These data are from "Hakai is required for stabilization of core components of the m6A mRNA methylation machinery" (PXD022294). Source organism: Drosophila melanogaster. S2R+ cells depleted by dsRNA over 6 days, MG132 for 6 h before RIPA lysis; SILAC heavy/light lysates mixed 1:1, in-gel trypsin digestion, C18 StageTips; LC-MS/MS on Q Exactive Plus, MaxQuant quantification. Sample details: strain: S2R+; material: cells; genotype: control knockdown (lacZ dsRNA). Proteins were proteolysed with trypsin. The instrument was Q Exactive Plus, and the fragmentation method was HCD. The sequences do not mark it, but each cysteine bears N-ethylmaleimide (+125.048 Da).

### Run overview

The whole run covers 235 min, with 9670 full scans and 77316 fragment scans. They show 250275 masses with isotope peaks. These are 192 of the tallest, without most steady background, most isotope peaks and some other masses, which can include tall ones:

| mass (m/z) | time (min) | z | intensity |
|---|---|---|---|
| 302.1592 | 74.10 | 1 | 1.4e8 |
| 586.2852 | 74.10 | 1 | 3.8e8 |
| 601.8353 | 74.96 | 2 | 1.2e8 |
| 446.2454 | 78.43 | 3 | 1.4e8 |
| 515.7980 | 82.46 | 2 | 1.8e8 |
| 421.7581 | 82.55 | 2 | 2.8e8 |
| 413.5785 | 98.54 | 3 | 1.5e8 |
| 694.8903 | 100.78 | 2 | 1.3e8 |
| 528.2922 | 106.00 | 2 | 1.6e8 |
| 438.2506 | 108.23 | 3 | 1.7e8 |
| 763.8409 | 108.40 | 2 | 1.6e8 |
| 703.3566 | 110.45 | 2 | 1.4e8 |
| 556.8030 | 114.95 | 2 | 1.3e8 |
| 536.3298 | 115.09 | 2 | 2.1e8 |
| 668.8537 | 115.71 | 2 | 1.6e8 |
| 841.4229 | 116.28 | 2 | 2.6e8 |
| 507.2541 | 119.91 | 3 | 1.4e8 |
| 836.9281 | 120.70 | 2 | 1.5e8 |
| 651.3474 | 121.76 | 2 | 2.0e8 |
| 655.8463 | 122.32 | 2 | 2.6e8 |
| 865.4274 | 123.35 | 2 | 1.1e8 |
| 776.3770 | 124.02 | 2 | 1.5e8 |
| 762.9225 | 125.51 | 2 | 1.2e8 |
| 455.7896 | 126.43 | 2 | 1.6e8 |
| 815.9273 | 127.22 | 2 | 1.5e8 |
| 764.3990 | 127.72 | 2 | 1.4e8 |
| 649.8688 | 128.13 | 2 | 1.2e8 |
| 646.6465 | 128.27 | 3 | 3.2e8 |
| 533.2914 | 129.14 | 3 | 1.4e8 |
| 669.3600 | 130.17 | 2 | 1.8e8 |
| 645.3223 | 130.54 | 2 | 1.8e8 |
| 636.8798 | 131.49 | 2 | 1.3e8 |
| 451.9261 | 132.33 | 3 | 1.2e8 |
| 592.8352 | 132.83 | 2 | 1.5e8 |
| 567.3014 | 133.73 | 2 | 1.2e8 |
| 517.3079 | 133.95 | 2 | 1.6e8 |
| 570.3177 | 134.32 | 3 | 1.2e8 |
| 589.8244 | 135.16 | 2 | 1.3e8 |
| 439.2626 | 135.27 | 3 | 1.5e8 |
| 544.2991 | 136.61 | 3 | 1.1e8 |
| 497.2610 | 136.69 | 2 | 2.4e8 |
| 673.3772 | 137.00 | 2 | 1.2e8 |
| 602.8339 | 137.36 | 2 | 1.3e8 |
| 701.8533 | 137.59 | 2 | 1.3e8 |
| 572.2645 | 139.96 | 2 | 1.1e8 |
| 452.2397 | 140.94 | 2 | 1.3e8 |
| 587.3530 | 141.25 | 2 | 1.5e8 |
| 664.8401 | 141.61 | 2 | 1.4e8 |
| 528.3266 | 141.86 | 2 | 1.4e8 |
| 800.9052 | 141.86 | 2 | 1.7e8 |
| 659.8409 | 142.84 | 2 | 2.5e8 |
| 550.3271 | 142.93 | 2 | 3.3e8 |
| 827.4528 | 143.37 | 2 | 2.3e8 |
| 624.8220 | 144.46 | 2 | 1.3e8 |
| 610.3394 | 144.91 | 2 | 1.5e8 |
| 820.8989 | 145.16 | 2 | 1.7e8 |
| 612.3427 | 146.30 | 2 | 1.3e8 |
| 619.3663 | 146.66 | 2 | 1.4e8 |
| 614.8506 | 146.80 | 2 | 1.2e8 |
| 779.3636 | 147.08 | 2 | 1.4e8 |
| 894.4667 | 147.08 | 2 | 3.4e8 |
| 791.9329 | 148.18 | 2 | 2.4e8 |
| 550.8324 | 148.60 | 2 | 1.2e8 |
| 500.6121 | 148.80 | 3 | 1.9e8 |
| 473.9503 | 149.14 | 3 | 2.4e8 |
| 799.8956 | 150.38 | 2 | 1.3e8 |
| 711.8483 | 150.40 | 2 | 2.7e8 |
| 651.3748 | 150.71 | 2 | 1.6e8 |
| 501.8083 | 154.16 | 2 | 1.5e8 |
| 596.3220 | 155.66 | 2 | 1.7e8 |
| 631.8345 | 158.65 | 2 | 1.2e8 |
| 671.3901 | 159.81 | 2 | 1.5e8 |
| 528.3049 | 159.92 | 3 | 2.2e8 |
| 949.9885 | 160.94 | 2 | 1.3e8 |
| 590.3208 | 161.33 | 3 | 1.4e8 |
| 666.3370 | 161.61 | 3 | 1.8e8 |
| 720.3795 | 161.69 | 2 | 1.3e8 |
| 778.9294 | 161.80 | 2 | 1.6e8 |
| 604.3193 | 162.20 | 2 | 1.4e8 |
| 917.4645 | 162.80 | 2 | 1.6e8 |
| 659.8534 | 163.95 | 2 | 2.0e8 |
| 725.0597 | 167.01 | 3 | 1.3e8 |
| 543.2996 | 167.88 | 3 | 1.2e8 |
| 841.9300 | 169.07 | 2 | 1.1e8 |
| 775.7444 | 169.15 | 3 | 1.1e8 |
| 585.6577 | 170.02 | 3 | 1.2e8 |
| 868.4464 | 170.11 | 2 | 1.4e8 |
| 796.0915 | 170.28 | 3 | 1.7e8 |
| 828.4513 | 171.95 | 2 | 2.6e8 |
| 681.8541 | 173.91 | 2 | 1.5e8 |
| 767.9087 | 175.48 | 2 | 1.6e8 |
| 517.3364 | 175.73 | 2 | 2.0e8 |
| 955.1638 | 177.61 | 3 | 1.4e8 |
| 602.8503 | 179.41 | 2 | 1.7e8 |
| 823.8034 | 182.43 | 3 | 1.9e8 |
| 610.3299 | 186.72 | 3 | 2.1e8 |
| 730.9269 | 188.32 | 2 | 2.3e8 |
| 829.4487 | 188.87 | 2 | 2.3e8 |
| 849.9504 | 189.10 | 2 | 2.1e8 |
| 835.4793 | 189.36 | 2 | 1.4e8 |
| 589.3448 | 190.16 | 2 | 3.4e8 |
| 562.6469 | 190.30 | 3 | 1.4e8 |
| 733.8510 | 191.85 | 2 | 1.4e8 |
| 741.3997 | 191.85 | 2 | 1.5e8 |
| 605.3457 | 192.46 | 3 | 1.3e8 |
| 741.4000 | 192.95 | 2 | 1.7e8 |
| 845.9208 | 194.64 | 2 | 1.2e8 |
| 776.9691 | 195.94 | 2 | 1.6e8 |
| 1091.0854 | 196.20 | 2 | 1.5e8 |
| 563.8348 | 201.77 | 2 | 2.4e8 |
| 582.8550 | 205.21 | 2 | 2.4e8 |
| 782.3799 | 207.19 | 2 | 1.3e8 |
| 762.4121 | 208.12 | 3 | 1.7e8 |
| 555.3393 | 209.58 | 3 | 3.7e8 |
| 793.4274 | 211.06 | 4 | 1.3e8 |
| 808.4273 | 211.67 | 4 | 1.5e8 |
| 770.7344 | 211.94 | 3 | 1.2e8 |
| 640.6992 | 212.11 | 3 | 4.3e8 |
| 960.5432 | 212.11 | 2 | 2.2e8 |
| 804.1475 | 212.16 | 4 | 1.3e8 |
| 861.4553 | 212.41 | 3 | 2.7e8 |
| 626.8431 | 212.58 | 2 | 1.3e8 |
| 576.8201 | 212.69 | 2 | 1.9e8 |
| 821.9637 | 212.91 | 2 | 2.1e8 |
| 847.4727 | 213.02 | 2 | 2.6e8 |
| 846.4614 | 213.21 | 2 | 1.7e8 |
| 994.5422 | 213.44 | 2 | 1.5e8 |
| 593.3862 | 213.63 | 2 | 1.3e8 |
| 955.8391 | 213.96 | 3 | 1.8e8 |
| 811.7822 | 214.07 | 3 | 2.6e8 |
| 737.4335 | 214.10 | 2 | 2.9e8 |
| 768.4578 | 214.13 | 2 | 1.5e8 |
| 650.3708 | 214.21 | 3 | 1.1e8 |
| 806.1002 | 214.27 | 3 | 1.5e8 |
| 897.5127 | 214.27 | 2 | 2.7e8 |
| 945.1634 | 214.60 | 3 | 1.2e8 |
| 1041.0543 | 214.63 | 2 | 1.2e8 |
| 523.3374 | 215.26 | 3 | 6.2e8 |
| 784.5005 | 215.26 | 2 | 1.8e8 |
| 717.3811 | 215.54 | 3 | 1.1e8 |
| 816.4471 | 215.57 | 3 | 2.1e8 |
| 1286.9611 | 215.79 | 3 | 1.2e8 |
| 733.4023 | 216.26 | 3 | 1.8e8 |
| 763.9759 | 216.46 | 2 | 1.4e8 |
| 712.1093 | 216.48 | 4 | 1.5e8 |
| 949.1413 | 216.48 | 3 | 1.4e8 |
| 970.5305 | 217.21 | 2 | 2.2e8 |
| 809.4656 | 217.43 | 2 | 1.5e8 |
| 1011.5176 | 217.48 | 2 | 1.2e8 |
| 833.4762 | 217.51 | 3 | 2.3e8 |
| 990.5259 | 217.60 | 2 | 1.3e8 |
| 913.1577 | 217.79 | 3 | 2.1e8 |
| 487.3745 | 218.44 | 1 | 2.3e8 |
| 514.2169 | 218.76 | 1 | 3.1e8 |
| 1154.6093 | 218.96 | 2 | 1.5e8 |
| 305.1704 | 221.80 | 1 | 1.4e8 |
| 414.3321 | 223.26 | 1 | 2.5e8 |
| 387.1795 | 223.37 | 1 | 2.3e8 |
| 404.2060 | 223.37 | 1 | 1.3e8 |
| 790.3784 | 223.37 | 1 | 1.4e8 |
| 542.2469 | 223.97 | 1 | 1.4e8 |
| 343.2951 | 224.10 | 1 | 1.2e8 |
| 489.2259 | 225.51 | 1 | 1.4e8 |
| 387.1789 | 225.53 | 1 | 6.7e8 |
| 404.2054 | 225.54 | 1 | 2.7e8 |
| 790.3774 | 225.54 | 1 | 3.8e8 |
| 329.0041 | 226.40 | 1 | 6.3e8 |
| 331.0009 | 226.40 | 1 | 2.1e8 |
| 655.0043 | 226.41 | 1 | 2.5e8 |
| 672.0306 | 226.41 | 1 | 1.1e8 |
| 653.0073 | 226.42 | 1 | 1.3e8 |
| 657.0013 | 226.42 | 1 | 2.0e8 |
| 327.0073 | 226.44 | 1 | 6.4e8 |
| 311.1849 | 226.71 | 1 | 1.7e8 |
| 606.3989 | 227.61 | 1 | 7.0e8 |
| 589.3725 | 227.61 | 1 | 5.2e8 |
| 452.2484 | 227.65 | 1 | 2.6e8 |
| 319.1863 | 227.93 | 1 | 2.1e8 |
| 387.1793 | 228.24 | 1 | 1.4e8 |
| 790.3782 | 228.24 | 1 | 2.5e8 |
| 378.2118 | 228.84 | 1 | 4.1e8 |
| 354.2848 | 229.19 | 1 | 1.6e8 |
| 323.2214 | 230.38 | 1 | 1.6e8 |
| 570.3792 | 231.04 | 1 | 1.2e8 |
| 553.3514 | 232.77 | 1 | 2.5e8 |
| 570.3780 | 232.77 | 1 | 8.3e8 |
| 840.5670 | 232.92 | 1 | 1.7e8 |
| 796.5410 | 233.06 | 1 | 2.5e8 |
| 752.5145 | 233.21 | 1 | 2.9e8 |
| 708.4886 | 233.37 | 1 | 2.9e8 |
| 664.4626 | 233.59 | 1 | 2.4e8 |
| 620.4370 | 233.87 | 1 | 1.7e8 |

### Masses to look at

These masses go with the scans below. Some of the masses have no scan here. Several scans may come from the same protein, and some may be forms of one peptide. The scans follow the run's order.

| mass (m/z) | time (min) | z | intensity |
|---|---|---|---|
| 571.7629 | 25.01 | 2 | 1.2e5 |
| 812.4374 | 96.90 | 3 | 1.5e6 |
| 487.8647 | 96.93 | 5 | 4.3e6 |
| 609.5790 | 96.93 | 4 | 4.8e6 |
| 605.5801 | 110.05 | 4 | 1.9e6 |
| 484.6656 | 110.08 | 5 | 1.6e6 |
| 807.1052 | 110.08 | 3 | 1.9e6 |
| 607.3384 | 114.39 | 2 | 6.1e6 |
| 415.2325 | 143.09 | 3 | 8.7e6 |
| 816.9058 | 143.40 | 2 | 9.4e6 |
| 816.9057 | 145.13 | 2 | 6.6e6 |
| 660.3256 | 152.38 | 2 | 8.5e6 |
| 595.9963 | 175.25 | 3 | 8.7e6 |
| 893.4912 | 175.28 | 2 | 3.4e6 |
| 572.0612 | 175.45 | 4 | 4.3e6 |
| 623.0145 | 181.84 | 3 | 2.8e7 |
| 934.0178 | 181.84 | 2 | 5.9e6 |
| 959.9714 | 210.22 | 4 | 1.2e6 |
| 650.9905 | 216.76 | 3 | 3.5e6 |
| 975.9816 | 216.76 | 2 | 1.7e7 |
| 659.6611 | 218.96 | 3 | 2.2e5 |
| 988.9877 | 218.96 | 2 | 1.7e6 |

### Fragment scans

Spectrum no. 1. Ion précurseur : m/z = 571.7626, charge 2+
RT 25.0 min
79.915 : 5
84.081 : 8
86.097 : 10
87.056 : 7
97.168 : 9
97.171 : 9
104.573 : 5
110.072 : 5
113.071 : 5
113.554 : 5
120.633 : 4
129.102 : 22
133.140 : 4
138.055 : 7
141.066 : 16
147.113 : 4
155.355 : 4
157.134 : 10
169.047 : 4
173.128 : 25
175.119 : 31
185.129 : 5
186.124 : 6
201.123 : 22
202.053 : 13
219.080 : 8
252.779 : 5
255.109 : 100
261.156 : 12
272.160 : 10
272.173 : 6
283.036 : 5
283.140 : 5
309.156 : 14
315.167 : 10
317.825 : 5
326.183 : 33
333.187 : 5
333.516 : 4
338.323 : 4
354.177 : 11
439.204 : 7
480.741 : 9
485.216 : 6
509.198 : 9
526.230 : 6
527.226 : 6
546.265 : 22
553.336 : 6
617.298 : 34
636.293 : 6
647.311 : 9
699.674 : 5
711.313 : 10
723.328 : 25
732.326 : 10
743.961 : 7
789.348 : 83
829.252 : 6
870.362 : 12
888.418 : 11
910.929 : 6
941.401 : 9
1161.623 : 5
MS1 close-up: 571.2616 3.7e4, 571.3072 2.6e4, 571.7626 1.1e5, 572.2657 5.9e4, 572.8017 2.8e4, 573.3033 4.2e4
Candidate peptides: {"(+26)-GGNVGDAGGAADR": 0.90}
Ion assignments:
m/z 175.119: y1
m/z 546.265: y6
m/z 617.298: y7
m/z 309.156: y7^2+
m/z 732.326: y8
m/z 789.348: y9
m/z 888.418: y10
m/z 141.066: b2
m/z 255.109: b3
m/z 354.177: b4
m/z 526.230: b6
m/z 711.313: b9
m/z 509.198: b6-17
m/z 113.071: a2
m/z 326.183: a4
m/z 87.056: immonium N

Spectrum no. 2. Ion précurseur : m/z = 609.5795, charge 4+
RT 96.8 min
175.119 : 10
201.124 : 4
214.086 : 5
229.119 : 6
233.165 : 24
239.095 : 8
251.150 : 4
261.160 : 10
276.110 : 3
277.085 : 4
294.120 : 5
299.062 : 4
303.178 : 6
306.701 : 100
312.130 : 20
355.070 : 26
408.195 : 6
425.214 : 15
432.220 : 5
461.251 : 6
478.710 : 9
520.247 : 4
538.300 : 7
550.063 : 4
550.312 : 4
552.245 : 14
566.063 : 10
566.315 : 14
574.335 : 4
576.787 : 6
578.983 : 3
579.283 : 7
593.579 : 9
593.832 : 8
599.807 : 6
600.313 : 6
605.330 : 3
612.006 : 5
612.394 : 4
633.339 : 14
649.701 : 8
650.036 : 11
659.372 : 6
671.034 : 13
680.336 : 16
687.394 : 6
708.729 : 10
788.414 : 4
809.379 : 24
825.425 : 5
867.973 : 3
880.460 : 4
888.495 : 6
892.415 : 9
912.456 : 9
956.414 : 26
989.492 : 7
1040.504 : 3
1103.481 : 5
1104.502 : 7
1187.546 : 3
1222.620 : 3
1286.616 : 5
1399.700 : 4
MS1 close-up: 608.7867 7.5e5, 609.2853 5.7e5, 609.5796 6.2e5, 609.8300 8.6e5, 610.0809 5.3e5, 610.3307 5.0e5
Candidate peptides: {"SSHLIVM(ox)AATNRPNSIDPALRR": 0.90}
Ion assignments:
m/z 175.119: y1
m/z 612.394: y5
m/z 306.701: y5^2+
m/z 600.313: y16^3+
m/z 633.339: y17^3+
m/z 671.034: y18^3+
m/z 708.729: y19^3+
m/z 566.063: y20^4+
m/z 312.130: b3
m/z 425.214: b4
m/z 538.300: b5
m/z 912.456: b17^2+
m/z 294.120: b3-18
m/z 593.579: precursor-64^4+
m/z 566.315: y20^4+ isotope
m/z 593.832: precursor-64^4+ isotope

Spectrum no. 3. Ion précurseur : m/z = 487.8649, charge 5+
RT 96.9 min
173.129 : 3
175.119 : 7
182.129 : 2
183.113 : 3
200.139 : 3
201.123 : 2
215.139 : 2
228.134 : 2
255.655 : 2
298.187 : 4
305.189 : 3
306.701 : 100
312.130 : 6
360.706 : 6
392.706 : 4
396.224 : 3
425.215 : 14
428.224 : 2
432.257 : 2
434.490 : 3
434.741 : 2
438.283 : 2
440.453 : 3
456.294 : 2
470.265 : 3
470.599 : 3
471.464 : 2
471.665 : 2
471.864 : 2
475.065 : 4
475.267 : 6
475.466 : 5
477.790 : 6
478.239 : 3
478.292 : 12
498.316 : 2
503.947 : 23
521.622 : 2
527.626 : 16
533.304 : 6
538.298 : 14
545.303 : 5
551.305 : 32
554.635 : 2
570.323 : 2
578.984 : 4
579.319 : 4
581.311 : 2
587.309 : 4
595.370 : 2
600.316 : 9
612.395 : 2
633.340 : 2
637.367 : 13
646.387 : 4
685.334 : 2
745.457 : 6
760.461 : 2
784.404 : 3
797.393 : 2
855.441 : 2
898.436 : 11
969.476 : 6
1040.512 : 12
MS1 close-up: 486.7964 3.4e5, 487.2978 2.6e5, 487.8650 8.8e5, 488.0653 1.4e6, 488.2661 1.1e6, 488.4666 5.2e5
The same neutral mass as scan 2, in a different charge state and at about the same time. Shared peaks include scan 2's b3, b4, b5, y1, y5, y5^2+, y16^3+ and y17^3+.
Candidate peptides: {"SSHLIVM(ox)AATNRPNSIDPALRR": 0.99}
Ion assignments:
m/z 175.119: y1
m/z 612.395: y5
m/z 306.701: y5^2+
m/z 470.265: y12^3+
m/z 503.947: y13^3+
m/z 527.626: y14^3+
m/z 551.305: y15^3+
m/z 600.316: y16^3+
m/z 633.340: y17^3+
m/z 312.130: b3
m/z 425.215: b4
m/z 538.298: b5
m/z 637.367: b6
m/z 784.404: b7
m/z 392.706: b7^2+
m/z 855.441: b8
m/z 428.224: b8^2+
m/z 498.316: y4-17
m/z 595.370: y5-17
m/z 298.187: y5-17^2+
m/z 475.065: precursor-64^5+
m/z 173.129: SI-28 internal
m/z 183.113: SI-18 internal
m/z 201.123: SI internal
m/z 438.283: PALR internal
m/z 470.599: y12^3+ isotope
m/z 475.267: precursor-64^5+ isotope
m/z 475.466: precursor-64^5+ 2nd isotope
Likely interfering peptide: QVVITLSGR [z=2] - b2 228.134, y4 432.257, y5 533.304, y6 646.387, y7 745.457

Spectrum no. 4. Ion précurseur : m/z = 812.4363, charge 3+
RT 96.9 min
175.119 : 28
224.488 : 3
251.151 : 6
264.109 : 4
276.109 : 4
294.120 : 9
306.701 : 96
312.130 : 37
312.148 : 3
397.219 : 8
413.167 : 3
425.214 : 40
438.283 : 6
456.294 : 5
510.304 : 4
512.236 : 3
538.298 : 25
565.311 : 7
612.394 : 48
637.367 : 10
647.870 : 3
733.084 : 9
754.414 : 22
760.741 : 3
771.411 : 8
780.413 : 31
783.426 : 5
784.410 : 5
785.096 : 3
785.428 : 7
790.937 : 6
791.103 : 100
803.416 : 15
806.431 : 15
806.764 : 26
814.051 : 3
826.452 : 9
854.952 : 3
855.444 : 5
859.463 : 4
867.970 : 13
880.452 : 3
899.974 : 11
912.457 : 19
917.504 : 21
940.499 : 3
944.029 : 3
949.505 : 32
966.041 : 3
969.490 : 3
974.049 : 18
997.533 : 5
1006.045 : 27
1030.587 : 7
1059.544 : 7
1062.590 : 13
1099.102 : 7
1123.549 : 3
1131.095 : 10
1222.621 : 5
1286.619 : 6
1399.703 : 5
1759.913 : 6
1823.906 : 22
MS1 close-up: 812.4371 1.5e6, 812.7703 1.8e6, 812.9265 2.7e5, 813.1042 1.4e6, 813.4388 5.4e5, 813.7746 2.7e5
Same neutral mass as scan 3, at another charge and at about the same time. Recurring here: scan 3's b3, b4, b5, b6, b8, y1, y5 and y5^2+.
Candidate peptides: {"SSHLIVM(ox)AATNRPNSIDPALRR": 0.90}
Ion assignments:
m/z 175.119: y1
m/z 612.394: y5
m/z 306.701: y5^2+
m/z 647.870: y11^2+
m/z 790.937: y14^2+
m/z 826.452: y15^2+
m/z 899.974: y16^2+
m/z 949.505: y17^2+
m/z 1006.045: y18^2+
m/z 1062.590: y19^2+
m/z 754.414: y20^3+
m/z 783.426: y21^3+
m/z 312.130: b3
m/z 425.214: b4
m/z 538.298: b5
m/z 637.367: b6
m/z 855.444: b8
m/z 854.952: b16^2+
m/z 1823.906: b17
m/z 912.457: b17^2+
m/z 1131.095: b21^2+
m/z 867.970: y16-64^2+
m/z 917.504: y17-64^2+
m/z 940.499: y17-18^2+
m/z 974.049: y18-64^2+
m/z 997.533: y18-17^2+
m/z 1030.587: y19-64^2+
m/z 294.120: b3-18
m/z 1123.549: b11-18
m/z 1759.913: b17-64
m/z 397.219: a4
m/z 510.304: a5
m/z 791.103: precursor-64^3+
m/z 806.431: precursor-18^3+
m/z 806.764: precursor-17^3+
m/z 251.151: HL internal
m/z 438.283: PALR internal

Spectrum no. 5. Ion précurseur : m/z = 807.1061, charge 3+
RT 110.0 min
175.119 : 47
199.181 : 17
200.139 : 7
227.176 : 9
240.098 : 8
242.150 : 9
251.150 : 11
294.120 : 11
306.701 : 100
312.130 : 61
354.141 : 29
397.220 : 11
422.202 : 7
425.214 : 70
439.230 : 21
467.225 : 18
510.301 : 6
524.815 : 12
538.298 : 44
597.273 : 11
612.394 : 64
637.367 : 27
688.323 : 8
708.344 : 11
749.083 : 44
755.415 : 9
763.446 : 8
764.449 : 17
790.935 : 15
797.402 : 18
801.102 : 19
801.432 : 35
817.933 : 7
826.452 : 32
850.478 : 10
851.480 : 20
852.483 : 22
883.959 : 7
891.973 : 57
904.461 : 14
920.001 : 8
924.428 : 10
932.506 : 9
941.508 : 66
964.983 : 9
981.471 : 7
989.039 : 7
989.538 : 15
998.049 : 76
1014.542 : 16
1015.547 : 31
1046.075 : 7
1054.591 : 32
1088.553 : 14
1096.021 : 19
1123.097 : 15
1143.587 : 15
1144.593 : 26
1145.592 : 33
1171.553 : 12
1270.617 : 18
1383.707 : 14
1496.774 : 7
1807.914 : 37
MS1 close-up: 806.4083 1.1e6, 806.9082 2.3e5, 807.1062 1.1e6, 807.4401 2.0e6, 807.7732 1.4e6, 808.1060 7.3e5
Relative to scan 4, this peptide measures about 15.99 Da lighter. Recurring here: scan 4's b4, b5, b6, y1, y5, y5^2+, y14^2+ and y15^2+. Shifted by that mass, divided by the ion's charge: scan 4's b17 to 1807.914, b17^2+ to 904.461, b21^2+ to 1123.097, y16^2+ to 891.973, y17^2+ to 941.508.
Candidate peptides: {"SSHLIVMAATNRPNSIDPALRR": 0.90}
Ion assignments:
m/z 175.119: y1
m/z 612.394: y5
m/z 306.701: y5^2+
m/z 755.415: y13^2+
m/z 790.935: y14^2+
m/z 826.452: y15^2+
m/z 891.973: y16^2+
m/z 941.508: y17^2+
m/z 998.049: y18^2+
m/z 1054.591: y19^2+
m/z 749.083: y20^3+
m/z 312.130: b3
m/z 425.214: b4
m/z 538.298: b5
m/z 637.367: b6
m/z 1807.914: b17
m/z 904.461: b17^2+
m/z 1123.097: b21^2+
m/z 817.933: y15-17^2+
m/z 932.506: y17-18^2+
m/z 989.039: y18-18^2+
m/z 989.538: y18-17^2+
m/z 1046.075: y19-17^2+
m/z 294.120: b3-18
m/z 397.220: a4
m/z 510.301: a5
m/z 801.102: precursor-18^3+
m/z 801.432: precursor-17^3+
m/z 199.181: LI-28 internal
m/z 227.176: LI internal
m/z 251.150: HL internal

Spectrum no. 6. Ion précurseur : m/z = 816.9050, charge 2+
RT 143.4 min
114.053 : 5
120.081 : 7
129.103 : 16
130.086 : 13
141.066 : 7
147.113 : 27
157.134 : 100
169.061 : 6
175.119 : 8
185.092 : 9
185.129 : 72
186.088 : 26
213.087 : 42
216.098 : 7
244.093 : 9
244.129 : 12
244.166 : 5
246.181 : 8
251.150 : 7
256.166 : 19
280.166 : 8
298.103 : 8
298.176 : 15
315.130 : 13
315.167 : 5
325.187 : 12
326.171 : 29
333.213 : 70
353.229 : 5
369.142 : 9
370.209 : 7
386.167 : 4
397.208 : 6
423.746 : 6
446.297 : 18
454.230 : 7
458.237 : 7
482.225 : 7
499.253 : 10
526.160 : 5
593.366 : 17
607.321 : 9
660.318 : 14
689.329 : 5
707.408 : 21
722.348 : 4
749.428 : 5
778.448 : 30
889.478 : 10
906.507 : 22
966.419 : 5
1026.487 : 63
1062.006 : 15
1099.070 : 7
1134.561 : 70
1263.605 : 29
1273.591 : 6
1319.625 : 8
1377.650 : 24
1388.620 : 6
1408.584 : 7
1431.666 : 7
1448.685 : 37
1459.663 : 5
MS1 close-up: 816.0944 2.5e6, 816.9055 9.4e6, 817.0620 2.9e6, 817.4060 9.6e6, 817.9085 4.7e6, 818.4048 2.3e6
Candidate peptides: {"AIANECQANFISVK": 0.99}
Ion assignments:
m/z 147.113: y1
m/z 246.181: y2
m/z 333.213: y3
m/z 446.297: y4
m/z 593.366: y5
m/z 707.408: y6
m/z 778.448: y7
m/z 906.507: y8
m/z 1134.561: y9
m/z 1263.605: y10
m/z 1377.650: y11
m/z 689.329: y11^2+
m/z 1448.685: y12
m/z 185.129: b2
m/z 256.166: b3
m/z 370.209: b4
m/z 499.253: b5
m/z 129.103: y1-18
m/z 130.086: y1-17
m/z 889.478: y8-17
m/z 1431.666: y12-17
m/z 482.225: b5-17
m/z 157.134: a2
m/z 186.088: AN internal
m/z 216.098: NE-28 internal
m/z 244.093: NE internal
m/z 315.130: ANE internal
m/z 120.081: immonium F

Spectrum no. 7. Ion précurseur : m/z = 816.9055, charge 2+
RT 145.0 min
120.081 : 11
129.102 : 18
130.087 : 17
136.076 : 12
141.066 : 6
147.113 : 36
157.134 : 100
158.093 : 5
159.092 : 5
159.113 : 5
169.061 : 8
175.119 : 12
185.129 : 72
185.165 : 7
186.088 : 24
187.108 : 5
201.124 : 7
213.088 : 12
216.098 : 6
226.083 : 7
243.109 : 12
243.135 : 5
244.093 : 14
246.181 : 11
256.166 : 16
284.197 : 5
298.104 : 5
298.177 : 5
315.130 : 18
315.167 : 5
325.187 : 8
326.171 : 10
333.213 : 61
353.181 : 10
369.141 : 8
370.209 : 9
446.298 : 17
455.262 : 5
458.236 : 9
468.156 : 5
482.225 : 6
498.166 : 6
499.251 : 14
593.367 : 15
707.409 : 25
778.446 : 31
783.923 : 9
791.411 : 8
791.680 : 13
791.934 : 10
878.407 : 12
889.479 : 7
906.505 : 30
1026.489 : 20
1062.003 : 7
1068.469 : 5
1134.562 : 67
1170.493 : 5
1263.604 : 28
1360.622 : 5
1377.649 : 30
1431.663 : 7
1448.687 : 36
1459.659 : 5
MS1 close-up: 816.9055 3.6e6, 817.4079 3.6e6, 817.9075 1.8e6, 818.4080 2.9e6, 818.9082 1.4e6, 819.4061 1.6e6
The same precursor as scan 6, but 2 min later. The peaks in common include scan 6's y5, y6, y7, y8, y9, y10, y11 and y12.
Candidate peptides: {"AIANECQANFISVK": 0.99}
Ion assignments:
m/z 147.113: y1
m/z 246.181: y2
m/z 333.213: y3
m/z 446.298: y4
m/z 593.367: y5
m/z 707.409: y6
m/z 778.446: y7
m/z 906.505: y8
m/z 1134.562: y9
m/z 1263.604: y10
m/z 1377.649: y11
m/z 1448.687: y12
m/z 185.129: b2
m/z 256.166: b3
m/z 370.209: b4
m/z 499.251: b5
m/z 129.102: y1-18
m/z 130.087: y1-17
m/z 889.479: y8-17
m/z 1360.622: y11-17
m/z 1431.663: y12-17
m/z 353.181: b4-17
m/z 482.225: b5-17
m/z 1170.493: b10-17
m/z 157.134: a2
m/z 158.093: AN-28 internal
m/z 159.113: SV-28 internal
m/z 186.088: AN internal
m/z 187.108: SV internal
m/z 201.124: IS internal
m/z 216.098: NE-28 internal
m/z 226.083: NE-18 internal
m/z 244.093: NE internal
m/z 315.130: ANE internal
m/z 120.081: immonium F

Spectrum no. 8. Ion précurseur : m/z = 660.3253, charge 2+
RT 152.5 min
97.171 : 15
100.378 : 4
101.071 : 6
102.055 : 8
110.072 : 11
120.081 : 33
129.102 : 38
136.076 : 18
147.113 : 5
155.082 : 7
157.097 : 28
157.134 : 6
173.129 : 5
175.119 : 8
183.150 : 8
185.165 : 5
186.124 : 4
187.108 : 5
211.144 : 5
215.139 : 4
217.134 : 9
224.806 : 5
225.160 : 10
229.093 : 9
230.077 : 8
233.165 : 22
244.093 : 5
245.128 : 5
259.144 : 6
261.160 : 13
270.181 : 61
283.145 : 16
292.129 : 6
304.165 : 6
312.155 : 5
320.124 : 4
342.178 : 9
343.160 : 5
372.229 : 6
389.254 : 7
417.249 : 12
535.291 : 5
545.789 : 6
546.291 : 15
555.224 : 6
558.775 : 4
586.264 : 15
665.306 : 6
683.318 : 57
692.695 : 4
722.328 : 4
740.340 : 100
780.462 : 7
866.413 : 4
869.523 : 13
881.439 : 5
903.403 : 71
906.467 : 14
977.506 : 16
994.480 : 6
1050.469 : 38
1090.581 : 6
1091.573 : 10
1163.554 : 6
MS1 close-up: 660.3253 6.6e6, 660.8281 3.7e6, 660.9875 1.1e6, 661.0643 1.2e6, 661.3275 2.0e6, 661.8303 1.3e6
Candidate peptides: {"GVLFYGPPGCGK": 0.99}
Ion assignments:
m/z 147.113: y1
m/z 586.264: y5
m/z 683.318: y6
m/z 740.340: y7
m/z 903.403: y8
m/z 1050.469: y9
m/z 1163.554: y10
m/z 157.097: b2
m/z 270.181: b3
m/z 417.249: b4
m/z 186.124: y2-18
m/z 187.108: y2-17
m/z 129.102: a2
m/z 389.254: a4
m/z 155.082: GP internal
m/z 233.165: LF-28 internal
m/z 261.160: LF internal
m/z 120.081: immonium F
m/z 136.076: immonium Y

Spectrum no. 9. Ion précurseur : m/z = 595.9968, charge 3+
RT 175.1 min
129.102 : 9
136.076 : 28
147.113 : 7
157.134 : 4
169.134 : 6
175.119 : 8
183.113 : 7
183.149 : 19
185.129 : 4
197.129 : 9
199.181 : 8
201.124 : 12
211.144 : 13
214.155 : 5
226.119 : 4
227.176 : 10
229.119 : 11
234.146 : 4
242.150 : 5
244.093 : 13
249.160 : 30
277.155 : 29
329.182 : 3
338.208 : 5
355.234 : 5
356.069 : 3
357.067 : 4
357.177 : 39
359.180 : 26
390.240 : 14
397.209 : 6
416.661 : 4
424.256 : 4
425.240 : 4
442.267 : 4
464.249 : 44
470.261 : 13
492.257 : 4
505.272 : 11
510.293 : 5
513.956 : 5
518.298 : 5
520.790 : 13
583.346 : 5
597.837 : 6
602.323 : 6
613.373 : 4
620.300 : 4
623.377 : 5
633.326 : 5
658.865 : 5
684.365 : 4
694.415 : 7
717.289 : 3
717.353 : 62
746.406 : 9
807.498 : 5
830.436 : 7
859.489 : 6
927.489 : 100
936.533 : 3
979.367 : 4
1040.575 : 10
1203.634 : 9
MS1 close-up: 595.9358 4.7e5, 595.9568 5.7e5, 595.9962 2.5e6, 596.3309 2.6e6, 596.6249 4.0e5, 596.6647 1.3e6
Candidate peptides: {"LDQLIYIPLPDDKSR": 0.99}
Ion assignments:
m/z 175.119: y1
m/z 505.272: y4
m/z 620.300: y5
m/z 717.353: y6
m/z 359.180: y6^2+
m/z 830.436: y7
m/z 927.489: y8
m/z 464.249: y8^2+
m/z 1040.575: y9
m/z 520.790: y9^2+
m/z 1203.634: y10
m/z 602.323: y10^2+
m/z 658.865: y11^2+
m/z 229.119: b2
m/z 357.177: b3
m/z 470.261: b4
m/z 583.346: b5
m/z 746.406: b6
m/z 859.489: b7
m/z 201.124: a2
m/z 329.182: a3
m/z 442.267: a4
m/z 183.149: IP-28 internal
m/z 199.181: LI-28 internal
m/z 211.144: IP internal
m/z 214.155: QL-28 internal
m/z 227.176: LI internal
m/z 242.150: QL internal
m/z 244.093: DQ internal
m/z 249.160: IY-28 internal
m/z 277.155: IY internal
m/z 355.234: QLI internal
m/z 390.240: LIY internal
m/z 518.298: QLIY internal
m/z 136.076: immonium Y

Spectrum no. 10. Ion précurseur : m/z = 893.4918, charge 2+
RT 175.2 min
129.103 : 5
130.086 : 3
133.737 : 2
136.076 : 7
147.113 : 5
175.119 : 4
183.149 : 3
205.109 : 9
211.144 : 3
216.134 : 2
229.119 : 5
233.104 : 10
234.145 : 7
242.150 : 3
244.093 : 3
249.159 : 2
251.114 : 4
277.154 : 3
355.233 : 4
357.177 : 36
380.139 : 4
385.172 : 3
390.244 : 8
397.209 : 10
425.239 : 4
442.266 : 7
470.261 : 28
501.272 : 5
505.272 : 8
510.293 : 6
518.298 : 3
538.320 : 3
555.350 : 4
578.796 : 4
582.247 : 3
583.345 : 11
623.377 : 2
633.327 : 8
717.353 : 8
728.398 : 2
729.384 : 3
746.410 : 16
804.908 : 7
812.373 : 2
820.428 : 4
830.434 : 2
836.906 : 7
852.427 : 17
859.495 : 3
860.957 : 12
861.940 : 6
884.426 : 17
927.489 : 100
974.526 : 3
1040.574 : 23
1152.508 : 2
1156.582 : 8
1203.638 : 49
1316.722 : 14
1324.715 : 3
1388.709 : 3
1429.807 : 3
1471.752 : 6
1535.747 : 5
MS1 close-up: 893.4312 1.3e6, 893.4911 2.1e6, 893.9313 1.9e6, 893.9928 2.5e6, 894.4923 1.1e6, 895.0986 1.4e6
Same neutral mass as scan 9, at another charge and at about the same time. Shared peaks include that scan's b7, y1, y4, y6, y7, y8, y9 and y10.
Candidate peptides: {"LDQLIYIPLPDDKSR": 0.99}
Ion assignments:
m/z 175.119: y1
m/z 390.244: y3
m/z 505.272: y4
m/z 717.353: y6
m/z 830.434: y7
m/z 927.489: y8
m/z 1040.574: y9
m/z 1203.638: y10
m/z 1316.722: y11
m/z 1429.807: y12
m/z 229.119: b2
m/z 357.177: b3
m/z 470.261: b4
m/z 583.345: b5
m/z 746.410: b6
m/z 859.495: b7
m/z 728.398: b6-18
m/z 729.384: b6-17
m/z 442.266: a4
m/z 555.350: a5
m/z 183.149: IP-28 internal
m/z 211.144: IP internal
m/z 216.134: KS internal
m/z 242.150: QL internal
m/z 244.093: DQ internal
m/z 249.159: IY-28 internal
m/z 277.154: IY internal
m/z 355.233: QLI internal
m/z 518.298: QLIY internal
m/z 136.076: immonium Y

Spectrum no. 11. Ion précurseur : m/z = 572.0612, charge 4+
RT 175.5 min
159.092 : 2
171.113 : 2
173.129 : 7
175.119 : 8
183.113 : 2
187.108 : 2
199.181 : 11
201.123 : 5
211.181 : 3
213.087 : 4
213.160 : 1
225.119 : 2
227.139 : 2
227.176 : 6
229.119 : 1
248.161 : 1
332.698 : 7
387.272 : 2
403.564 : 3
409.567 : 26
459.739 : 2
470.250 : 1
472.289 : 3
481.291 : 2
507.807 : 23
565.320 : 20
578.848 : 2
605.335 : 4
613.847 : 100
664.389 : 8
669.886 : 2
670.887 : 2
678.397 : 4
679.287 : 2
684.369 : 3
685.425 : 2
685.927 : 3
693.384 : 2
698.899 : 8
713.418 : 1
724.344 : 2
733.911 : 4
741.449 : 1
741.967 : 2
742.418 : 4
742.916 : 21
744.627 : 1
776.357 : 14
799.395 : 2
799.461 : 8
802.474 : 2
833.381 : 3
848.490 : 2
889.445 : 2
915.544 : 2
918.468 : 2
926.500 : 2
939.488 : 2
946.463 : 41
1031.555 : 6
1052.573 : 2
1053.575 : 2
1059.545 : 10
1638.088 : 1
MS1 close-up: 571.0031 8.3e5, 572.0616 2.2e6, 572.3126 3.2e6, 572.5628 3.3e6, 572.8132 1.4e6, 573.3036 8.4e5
Candidate peptides: {"FDREIDIGIPDATGRLEVLR": 0.90}
Ion assignments:
m/z 175.119: y1
m/z 387.272: y3
m/z 472.289: y8^2+
m/z 507.807: y9^2+
m/z 565.320: y10^2+
m/z 613.847: y11^2+
m/z 409.567: y11^3+
m/z 698.899: y13^2+
m/z 776.357: b6
m/z 889.445: b7
m/z 946.463: b8
m/z 1059.545: b9
m/z 605.335: y11-17^2+
m/z 918.468: a8
m/z 1031.555: a9
m/z 171.113: IG internal
m/z 201.123: ID-28 internal
m/z 213.087: PD internal
m/z 213.160: VL internal
m/z 229.119: ID internal

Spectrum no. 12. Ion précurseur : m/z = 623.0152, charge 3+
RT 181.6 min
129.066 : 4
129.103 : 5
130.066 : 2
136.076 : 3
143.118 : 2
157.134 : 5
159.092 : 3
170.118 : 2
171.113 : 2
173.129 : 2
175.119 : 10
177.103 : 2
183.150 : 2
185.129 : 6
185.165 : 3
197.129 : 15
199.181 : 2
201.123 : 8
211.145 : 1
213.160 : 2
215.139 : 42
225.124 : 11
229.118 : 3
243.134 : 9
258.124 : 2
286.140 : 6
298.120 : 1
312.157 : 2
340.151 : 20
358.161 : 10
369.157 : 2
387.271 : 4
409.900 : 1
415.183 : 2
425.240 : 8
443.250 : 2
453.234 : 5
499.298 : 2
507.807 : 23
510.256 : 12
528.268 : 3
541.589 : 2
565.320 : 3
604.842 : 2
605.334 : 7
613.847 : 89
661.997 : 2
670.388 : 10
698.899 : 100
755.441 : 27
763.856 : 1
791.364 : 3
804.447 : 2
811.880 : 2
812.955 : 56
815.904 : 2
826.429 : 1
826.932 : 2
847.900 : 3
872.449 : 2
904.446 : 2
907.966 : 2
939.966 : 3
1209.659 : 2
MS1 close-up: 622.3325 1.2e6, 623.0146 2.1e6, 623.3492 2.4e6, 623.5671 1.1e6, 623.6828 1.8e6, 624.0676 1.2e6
Against scan 11, the neutral mass is about 418.19 Da lighter. Recurring here: that scan's y1, y3, y9^2+, y10^2+, y11^2+ and y13^2+. Moved by the same mass: scan 11's b6 to 358.161 (b3 here), b8 to 528.268 (b5 here).
Candidate peptides: {"EIDIGIPDATGRLEVLR": 0.99}
Ion assignments:
m/z 175.119: y1
m/z 387.271: y3
m/z 507.807: y9^2+
m/z 565.320: y10^2+
m/z 613.847: y11^2+
m/z 670.388: y12^2+
m/z 698.899: y13^2+
m/z 755.441: y14^2+
m/z 812.955: y15^2+
m/z 243.134: b2
m/z 358.161: b3
m/z 528.268: b5
m/z 499.298: y9-17^2+
m/z 1209.659: y11-17
m/z 604.842: y11-18^2+
m/z 605.334: y11-17^2+
m/z 804.447: y15-17^2+
m/z 225.124: b2-18
m/z 340.151: b3-18
m/z 453.234: b4-18
m/z 510.256: b5-18
m/z 215.139: a2
m/z 143.118: IG-28 internal
m/z 171.113: IG internal
m/z 183.150: IP-28 internal
m/z 185.165: VL-28 internal
m/z 201.123: ID-28 internal
m/z 211.145: IP internal
m/z 213.160: VL internal
m/z 229.118: ID internal
m/z 286.140: DIG internal

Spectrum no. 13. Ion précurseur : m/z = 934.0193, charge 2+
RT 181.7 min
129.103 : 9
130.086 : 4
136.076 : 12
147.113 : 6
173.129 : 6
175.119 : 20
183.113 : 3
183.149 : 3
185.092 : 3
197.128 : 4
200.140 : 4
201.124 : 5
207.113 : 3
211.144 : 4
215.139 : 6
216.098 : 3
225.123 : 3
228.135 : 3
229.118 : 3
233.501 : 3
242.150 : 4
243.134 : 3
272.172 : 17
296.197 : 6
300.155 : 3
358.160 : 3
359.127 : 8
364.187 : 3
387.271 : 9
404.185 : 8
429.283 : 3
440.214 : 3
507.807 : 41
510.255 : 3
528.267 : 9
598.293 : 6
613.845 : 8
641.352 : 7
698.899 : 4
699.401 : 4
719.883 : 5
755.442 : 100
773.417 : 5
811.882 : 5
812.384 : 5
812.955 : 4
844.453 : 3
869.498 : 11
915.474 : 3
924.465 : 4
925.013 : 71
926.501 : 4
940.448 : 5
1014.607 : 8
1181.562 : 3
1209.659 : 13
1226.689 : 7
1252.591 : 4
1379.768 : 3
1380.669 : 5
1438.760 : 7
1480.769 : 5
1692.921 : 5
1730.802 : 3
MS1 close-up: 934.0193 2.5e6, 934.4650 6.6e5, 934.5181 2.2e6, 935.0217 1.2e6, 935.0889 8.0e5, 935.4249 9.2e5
Same neutral mass as scan 12, at another charge and at about the same time. The peaks in common include that scan's b5, y1, y3, y9^2+, y11^2+, y13^2+, y14^2+ and y15^2+.
Candidate peptides: {"EIDIGIPDATGRLEVLR": 0.99}
Ion assignments:
m/z 175.119: y1
m/z 387.271: y3
m/z 1014.607: y9
m/z 507.807: y9^2+
m/z 1226.689: y11
m/z 613.845: y11^2+
m/z 698.899: y13^2+
m/z 755.442: y14^2+
m/z 812.955: y15^2+
m/z 869.498: y16^2+
m/z 243.134: b2
m/z 358.160: b3
m/z 528.267: b5
m/z 641.352: b6
m/z 924.465: b9
m/z 1480.769: b14
m/z 1692.921: b16
m/z 1209.659: y11-17
m/z 1379.768: y13-17
m/z 225.123: b2-18
m/z 510.255: b5-18
m/z 215.139: a2
m/z 925.013: precursor-18^2+
m/z 183.149: IP-28 internal
m/z 201.124: ID-28 internal
m/z 211.144: IP internal
m/z 229.118: ID internal
m/z 598.293: PDATGR internal
m/z 699.401: y13^2+ isotope

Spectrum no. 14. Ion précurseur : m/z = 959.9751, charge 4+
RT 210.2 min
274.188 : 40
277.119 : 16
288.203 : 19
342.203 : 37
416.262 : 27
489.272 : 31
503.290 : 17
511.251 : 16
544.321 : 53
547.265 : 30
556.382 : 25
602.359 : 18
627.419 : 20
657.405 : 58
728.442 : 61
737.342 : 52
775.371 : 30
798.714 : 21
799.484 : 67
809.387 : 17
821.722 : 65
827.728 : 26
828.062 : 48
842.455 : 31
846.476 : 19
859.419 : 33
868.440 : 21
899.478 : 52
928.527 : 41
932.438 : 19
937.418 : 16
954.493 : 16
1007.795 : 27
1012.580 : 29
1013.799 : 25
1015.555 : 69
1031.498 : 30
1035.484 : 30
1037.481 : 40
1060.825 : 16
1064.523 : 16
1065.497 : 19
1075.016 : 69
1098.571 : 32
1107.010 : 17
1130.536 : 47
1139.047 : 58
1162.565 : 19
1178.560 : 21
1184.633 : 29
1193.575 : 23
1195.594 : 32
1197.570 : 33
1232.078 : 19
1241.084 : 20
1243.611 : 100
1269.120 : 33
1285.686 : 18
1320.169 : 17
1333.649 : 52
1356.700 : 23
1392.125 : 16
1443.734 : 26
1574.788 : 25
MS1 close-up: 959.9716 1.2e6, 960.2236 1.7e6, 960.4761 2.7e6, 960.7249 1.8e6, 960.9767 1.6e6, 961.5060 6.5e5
Candidate peptides: {"LHDDVDLEQIAAESHGHVGADLASLCSEAALQQIR": 0.90}
Ion assignments:
m/z 288.203: y2
m/z 416.262: y3
m/z 544.321: y4
m/z 657.405: y5
m/z 728.442: y6
m/z 799.484: y7
m/z 928.527: y8
m/z 1015.555: y9
m/z 1243.611: y10
m/z 1356.700: y11
m/z 1443.734: y12
m/z 1178.560: b10
m/z 737.342: b21^3+
m/z 1197.570: b23^2+
m/z 798.714: b23^3+
m/z 1241.084: b24^2+
m/z 827.728: b24^3+
m/z 1060.825: b30^3+
m/z 1232.078: b24-18^2+
m/z 828.062: b24^3+ isotope

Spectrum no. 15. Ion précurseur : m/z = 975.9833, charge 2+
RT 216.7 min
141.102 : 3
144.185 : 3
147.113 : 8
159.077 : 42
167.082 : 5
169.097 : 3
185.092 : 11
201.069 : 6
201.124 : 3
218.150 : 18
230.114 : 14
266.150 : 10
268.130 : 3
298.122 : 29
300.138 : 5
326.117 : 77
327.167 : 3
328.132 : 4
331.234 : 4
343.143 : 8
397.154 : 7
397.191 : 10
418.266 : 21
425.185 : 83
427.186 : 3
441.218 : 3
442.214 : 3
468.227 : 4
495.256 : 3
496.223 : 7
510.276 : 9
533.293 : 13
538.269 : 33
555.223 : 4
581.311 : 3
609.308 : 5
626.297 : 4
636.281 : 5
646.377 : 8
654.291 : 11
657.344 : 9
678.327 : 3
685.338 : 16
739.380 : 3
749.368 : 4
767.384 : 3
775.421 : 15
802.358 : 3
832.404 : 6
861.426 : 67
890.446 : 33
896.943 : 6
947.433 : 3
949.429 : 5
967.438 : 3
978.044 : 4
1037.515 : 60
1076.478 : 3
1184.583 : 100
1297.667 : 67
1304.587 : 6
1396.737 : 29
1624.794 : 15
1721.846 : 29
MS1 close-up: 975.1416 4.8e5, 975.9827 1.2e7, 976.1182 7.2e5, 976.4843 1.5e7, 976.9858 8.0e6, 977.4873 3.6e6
Candidate peptides: {"SAAPCVLFFDELDSIAK": 0.99}
Ion assignments:
m/z 147.113: y1
m/z 218.150: y2
m/z 331.234: y3
m/z 418.266: y4
m/z 533.293: y5
m/z 646.377: y6
m/z 775.421: y7
m/z 890.446: y8
m/z 1037.515: y9
m/z 1184.583: y10
m/z 1297.667: y11
m/z 1396.737: y12
m/z 1624.794: y13
m/z 1721.846: y14
m/z 861.426: y14^2+
m/z 896.943: y15^2+
m/z 159.077: b2
m/z 230.114: b3
m/z 327.167: b4
m/z 555.223: b5
m/z 654.291: b6
m/z 201.124: y2-17
m/z 636.281: b6-18
m/z 749.368: b7-18
m/z 626.297: a6
m/z 141.102: AP-28 internal
m/z 169.097: AP internal
m/z 298.122: PC-28 internal
m/z 300.138: CV-28 internal
m/z 326.117: PC internal
m/z 328.132: CV internal
m/z 397.154: APC internal
m/z 425.185: PCV internal
m/z 441.218: CVL internal
m/z 496.223: APCV internal
m/z 538.269: PCVL internal
m/z 685.338: PCVLF internal
m/z 832.404: PCVLFF internal

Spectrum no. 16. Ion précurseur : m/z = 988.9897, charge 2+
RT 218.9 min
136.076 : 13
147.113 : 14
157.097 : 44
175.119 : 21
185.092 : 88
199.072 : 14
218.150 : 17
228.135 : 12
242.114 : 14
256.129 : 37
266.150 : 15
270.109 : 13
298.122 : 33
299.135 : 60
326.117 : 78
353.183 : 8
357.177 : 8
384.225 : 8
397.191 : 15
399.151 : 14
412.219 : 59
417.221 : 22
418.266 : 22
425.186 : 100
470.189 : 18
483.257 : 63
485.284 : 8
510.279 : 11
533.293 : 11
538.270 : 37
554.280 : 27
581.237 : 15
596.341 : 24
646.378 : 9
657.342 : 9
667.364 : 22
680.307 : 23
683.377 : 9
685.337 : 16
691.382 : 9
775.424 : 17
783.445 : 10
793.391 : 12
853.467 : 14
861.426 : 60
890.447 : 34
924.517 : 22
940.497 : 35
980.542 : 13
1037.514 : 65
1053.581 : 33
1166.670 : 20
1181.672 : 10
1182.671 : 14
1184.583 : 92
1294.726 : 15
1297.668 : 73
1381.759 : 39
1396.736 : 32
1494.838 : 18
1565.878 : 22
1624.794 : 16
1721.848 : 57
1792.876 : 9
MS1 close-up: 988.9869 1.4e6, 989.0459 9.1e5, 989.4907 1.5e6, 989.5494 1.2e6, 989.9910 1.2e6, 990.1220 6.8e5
Compared with scan 15, the neutral mass is about 26.01 Da heavier. The peaks in common include scan 15's y8, y9, y10, y11, y12, y13, y14 and y14^2+. Shifted by that mass: scan 15's b2 to 185.092, b3 to 256.129, b4 to 353.183, b5 to 581.237, b6 to 680.307.
Candidate peptides: {"(+26)-SAAPCVLFFDELDSIAK": 0.85, "something unlisted": 0.15}
Ion assignments:
m/z 147.113: y1
m/z 218.150: y2
m/z 418.266: y4
m/z 533.293: y5
m/z 646.378: y6
m/z 775.424: y7
m/z 890.447: y8
m/z 1037.514: y9
m/z 1184.583: y10
m/z 1297.668: y11
m/z 1396.736: y12
m/z 1624.794: y13
m/z 1721.848: y14
m/z 861.426: y14^2+
m/z 1792.876: y15
m/z 185.092: b2
m/z 256.129: b3
m/z 353.183: b4
m/z 581.237: b5
m/z 680.307: b6
m/z 793.391: b7
m/z 157.097: a2
m/z 228.135: a3
m/z 298.122: PC-28 internal
m/z 326.117: PC internal
m/z 425.186: PCV internal
m/z 538.270: PCVL internal
m/z 685.337: PCVLF internal

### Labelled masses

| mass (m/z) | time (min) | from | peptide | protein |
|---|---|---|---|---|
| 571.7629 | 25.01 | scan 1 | (+26)-GGNVGDAGGAADR | TER94 |
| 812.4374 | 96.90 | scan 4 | SSHLIVM(ox)AATNRPNSIDPALRR | TER94 |
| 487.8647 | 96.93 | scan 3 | SSHLIVM(ox)AATNRPNSIDPALRR | TER94 |
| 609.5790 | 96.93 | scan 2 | SSHLIVM(ox)AATNRPNSIDPALRR | TER94 |
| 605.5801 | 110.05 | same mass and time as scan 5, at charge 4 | SSHLIVMAATNRPNSIDPALRR | TER94 |
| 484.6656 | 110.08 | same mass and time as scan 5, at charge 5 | SSHLIVMAATNRPNSIDPALRR | TER94 |
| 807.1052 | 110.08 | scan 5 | SSHLIVMAATNRPNSIDPALRR | TER94 |
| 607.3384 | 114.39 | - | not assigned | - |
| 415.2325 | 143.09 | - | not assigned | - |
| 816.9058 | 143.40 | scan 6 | AIANECQANFISVK | TER94 |
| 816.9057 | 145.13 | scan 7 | AIANECQANFISVK | TER94 |
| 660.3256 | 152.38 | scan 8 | GVLFYGPPGCGK | TER94 |
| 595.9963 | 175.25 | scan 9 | LDQLIYIPLPDDKSR | TER94 |
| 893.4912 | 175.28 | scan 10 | LDQLIYIPLPDDKSR | TER94 |
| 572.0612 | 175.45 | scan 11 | FDREIDIGIPDATGRLEVLR | TER94 |
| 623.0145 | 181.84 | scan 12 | EIDIGIPDATGRLEVLR | TER94 |
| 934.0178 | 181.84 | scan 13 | EIDIGIPDATGRLEVLR | TER94 |
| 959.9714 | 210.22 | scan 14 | LHDDVDLEQIAAESHGHVGADLASLCSEAALQQIR | TER94 |
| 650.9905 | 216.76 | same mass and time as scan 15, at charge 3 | SAAPCVLFFDELDSIAK | TER94 |
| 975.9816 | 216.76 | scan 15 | SAAPCVLFFDELDSIAK | TER94 |
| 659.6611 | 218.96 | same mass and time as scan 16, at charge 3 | (+26)-SAAPCVLFFDELDSIAK | TER94 |
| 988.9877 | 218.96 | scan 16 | (+26)-SAAPCVLFFDELDSIAK | TER94 |

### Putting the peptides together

- Scans 1, 2, 3, 4, 5, 6, 7, 8, 9, 10, 11, 12, 13, 14, 15 and 16: 9 peptides of Transitional endoplasmic reticulum ATPase TER94 (TER94, Q7KN62). These scans cover residues 335-356, 360-379, 387-421, 510-521, 527-540, 565-581, 584-596 and 636-650 of its 801 residues.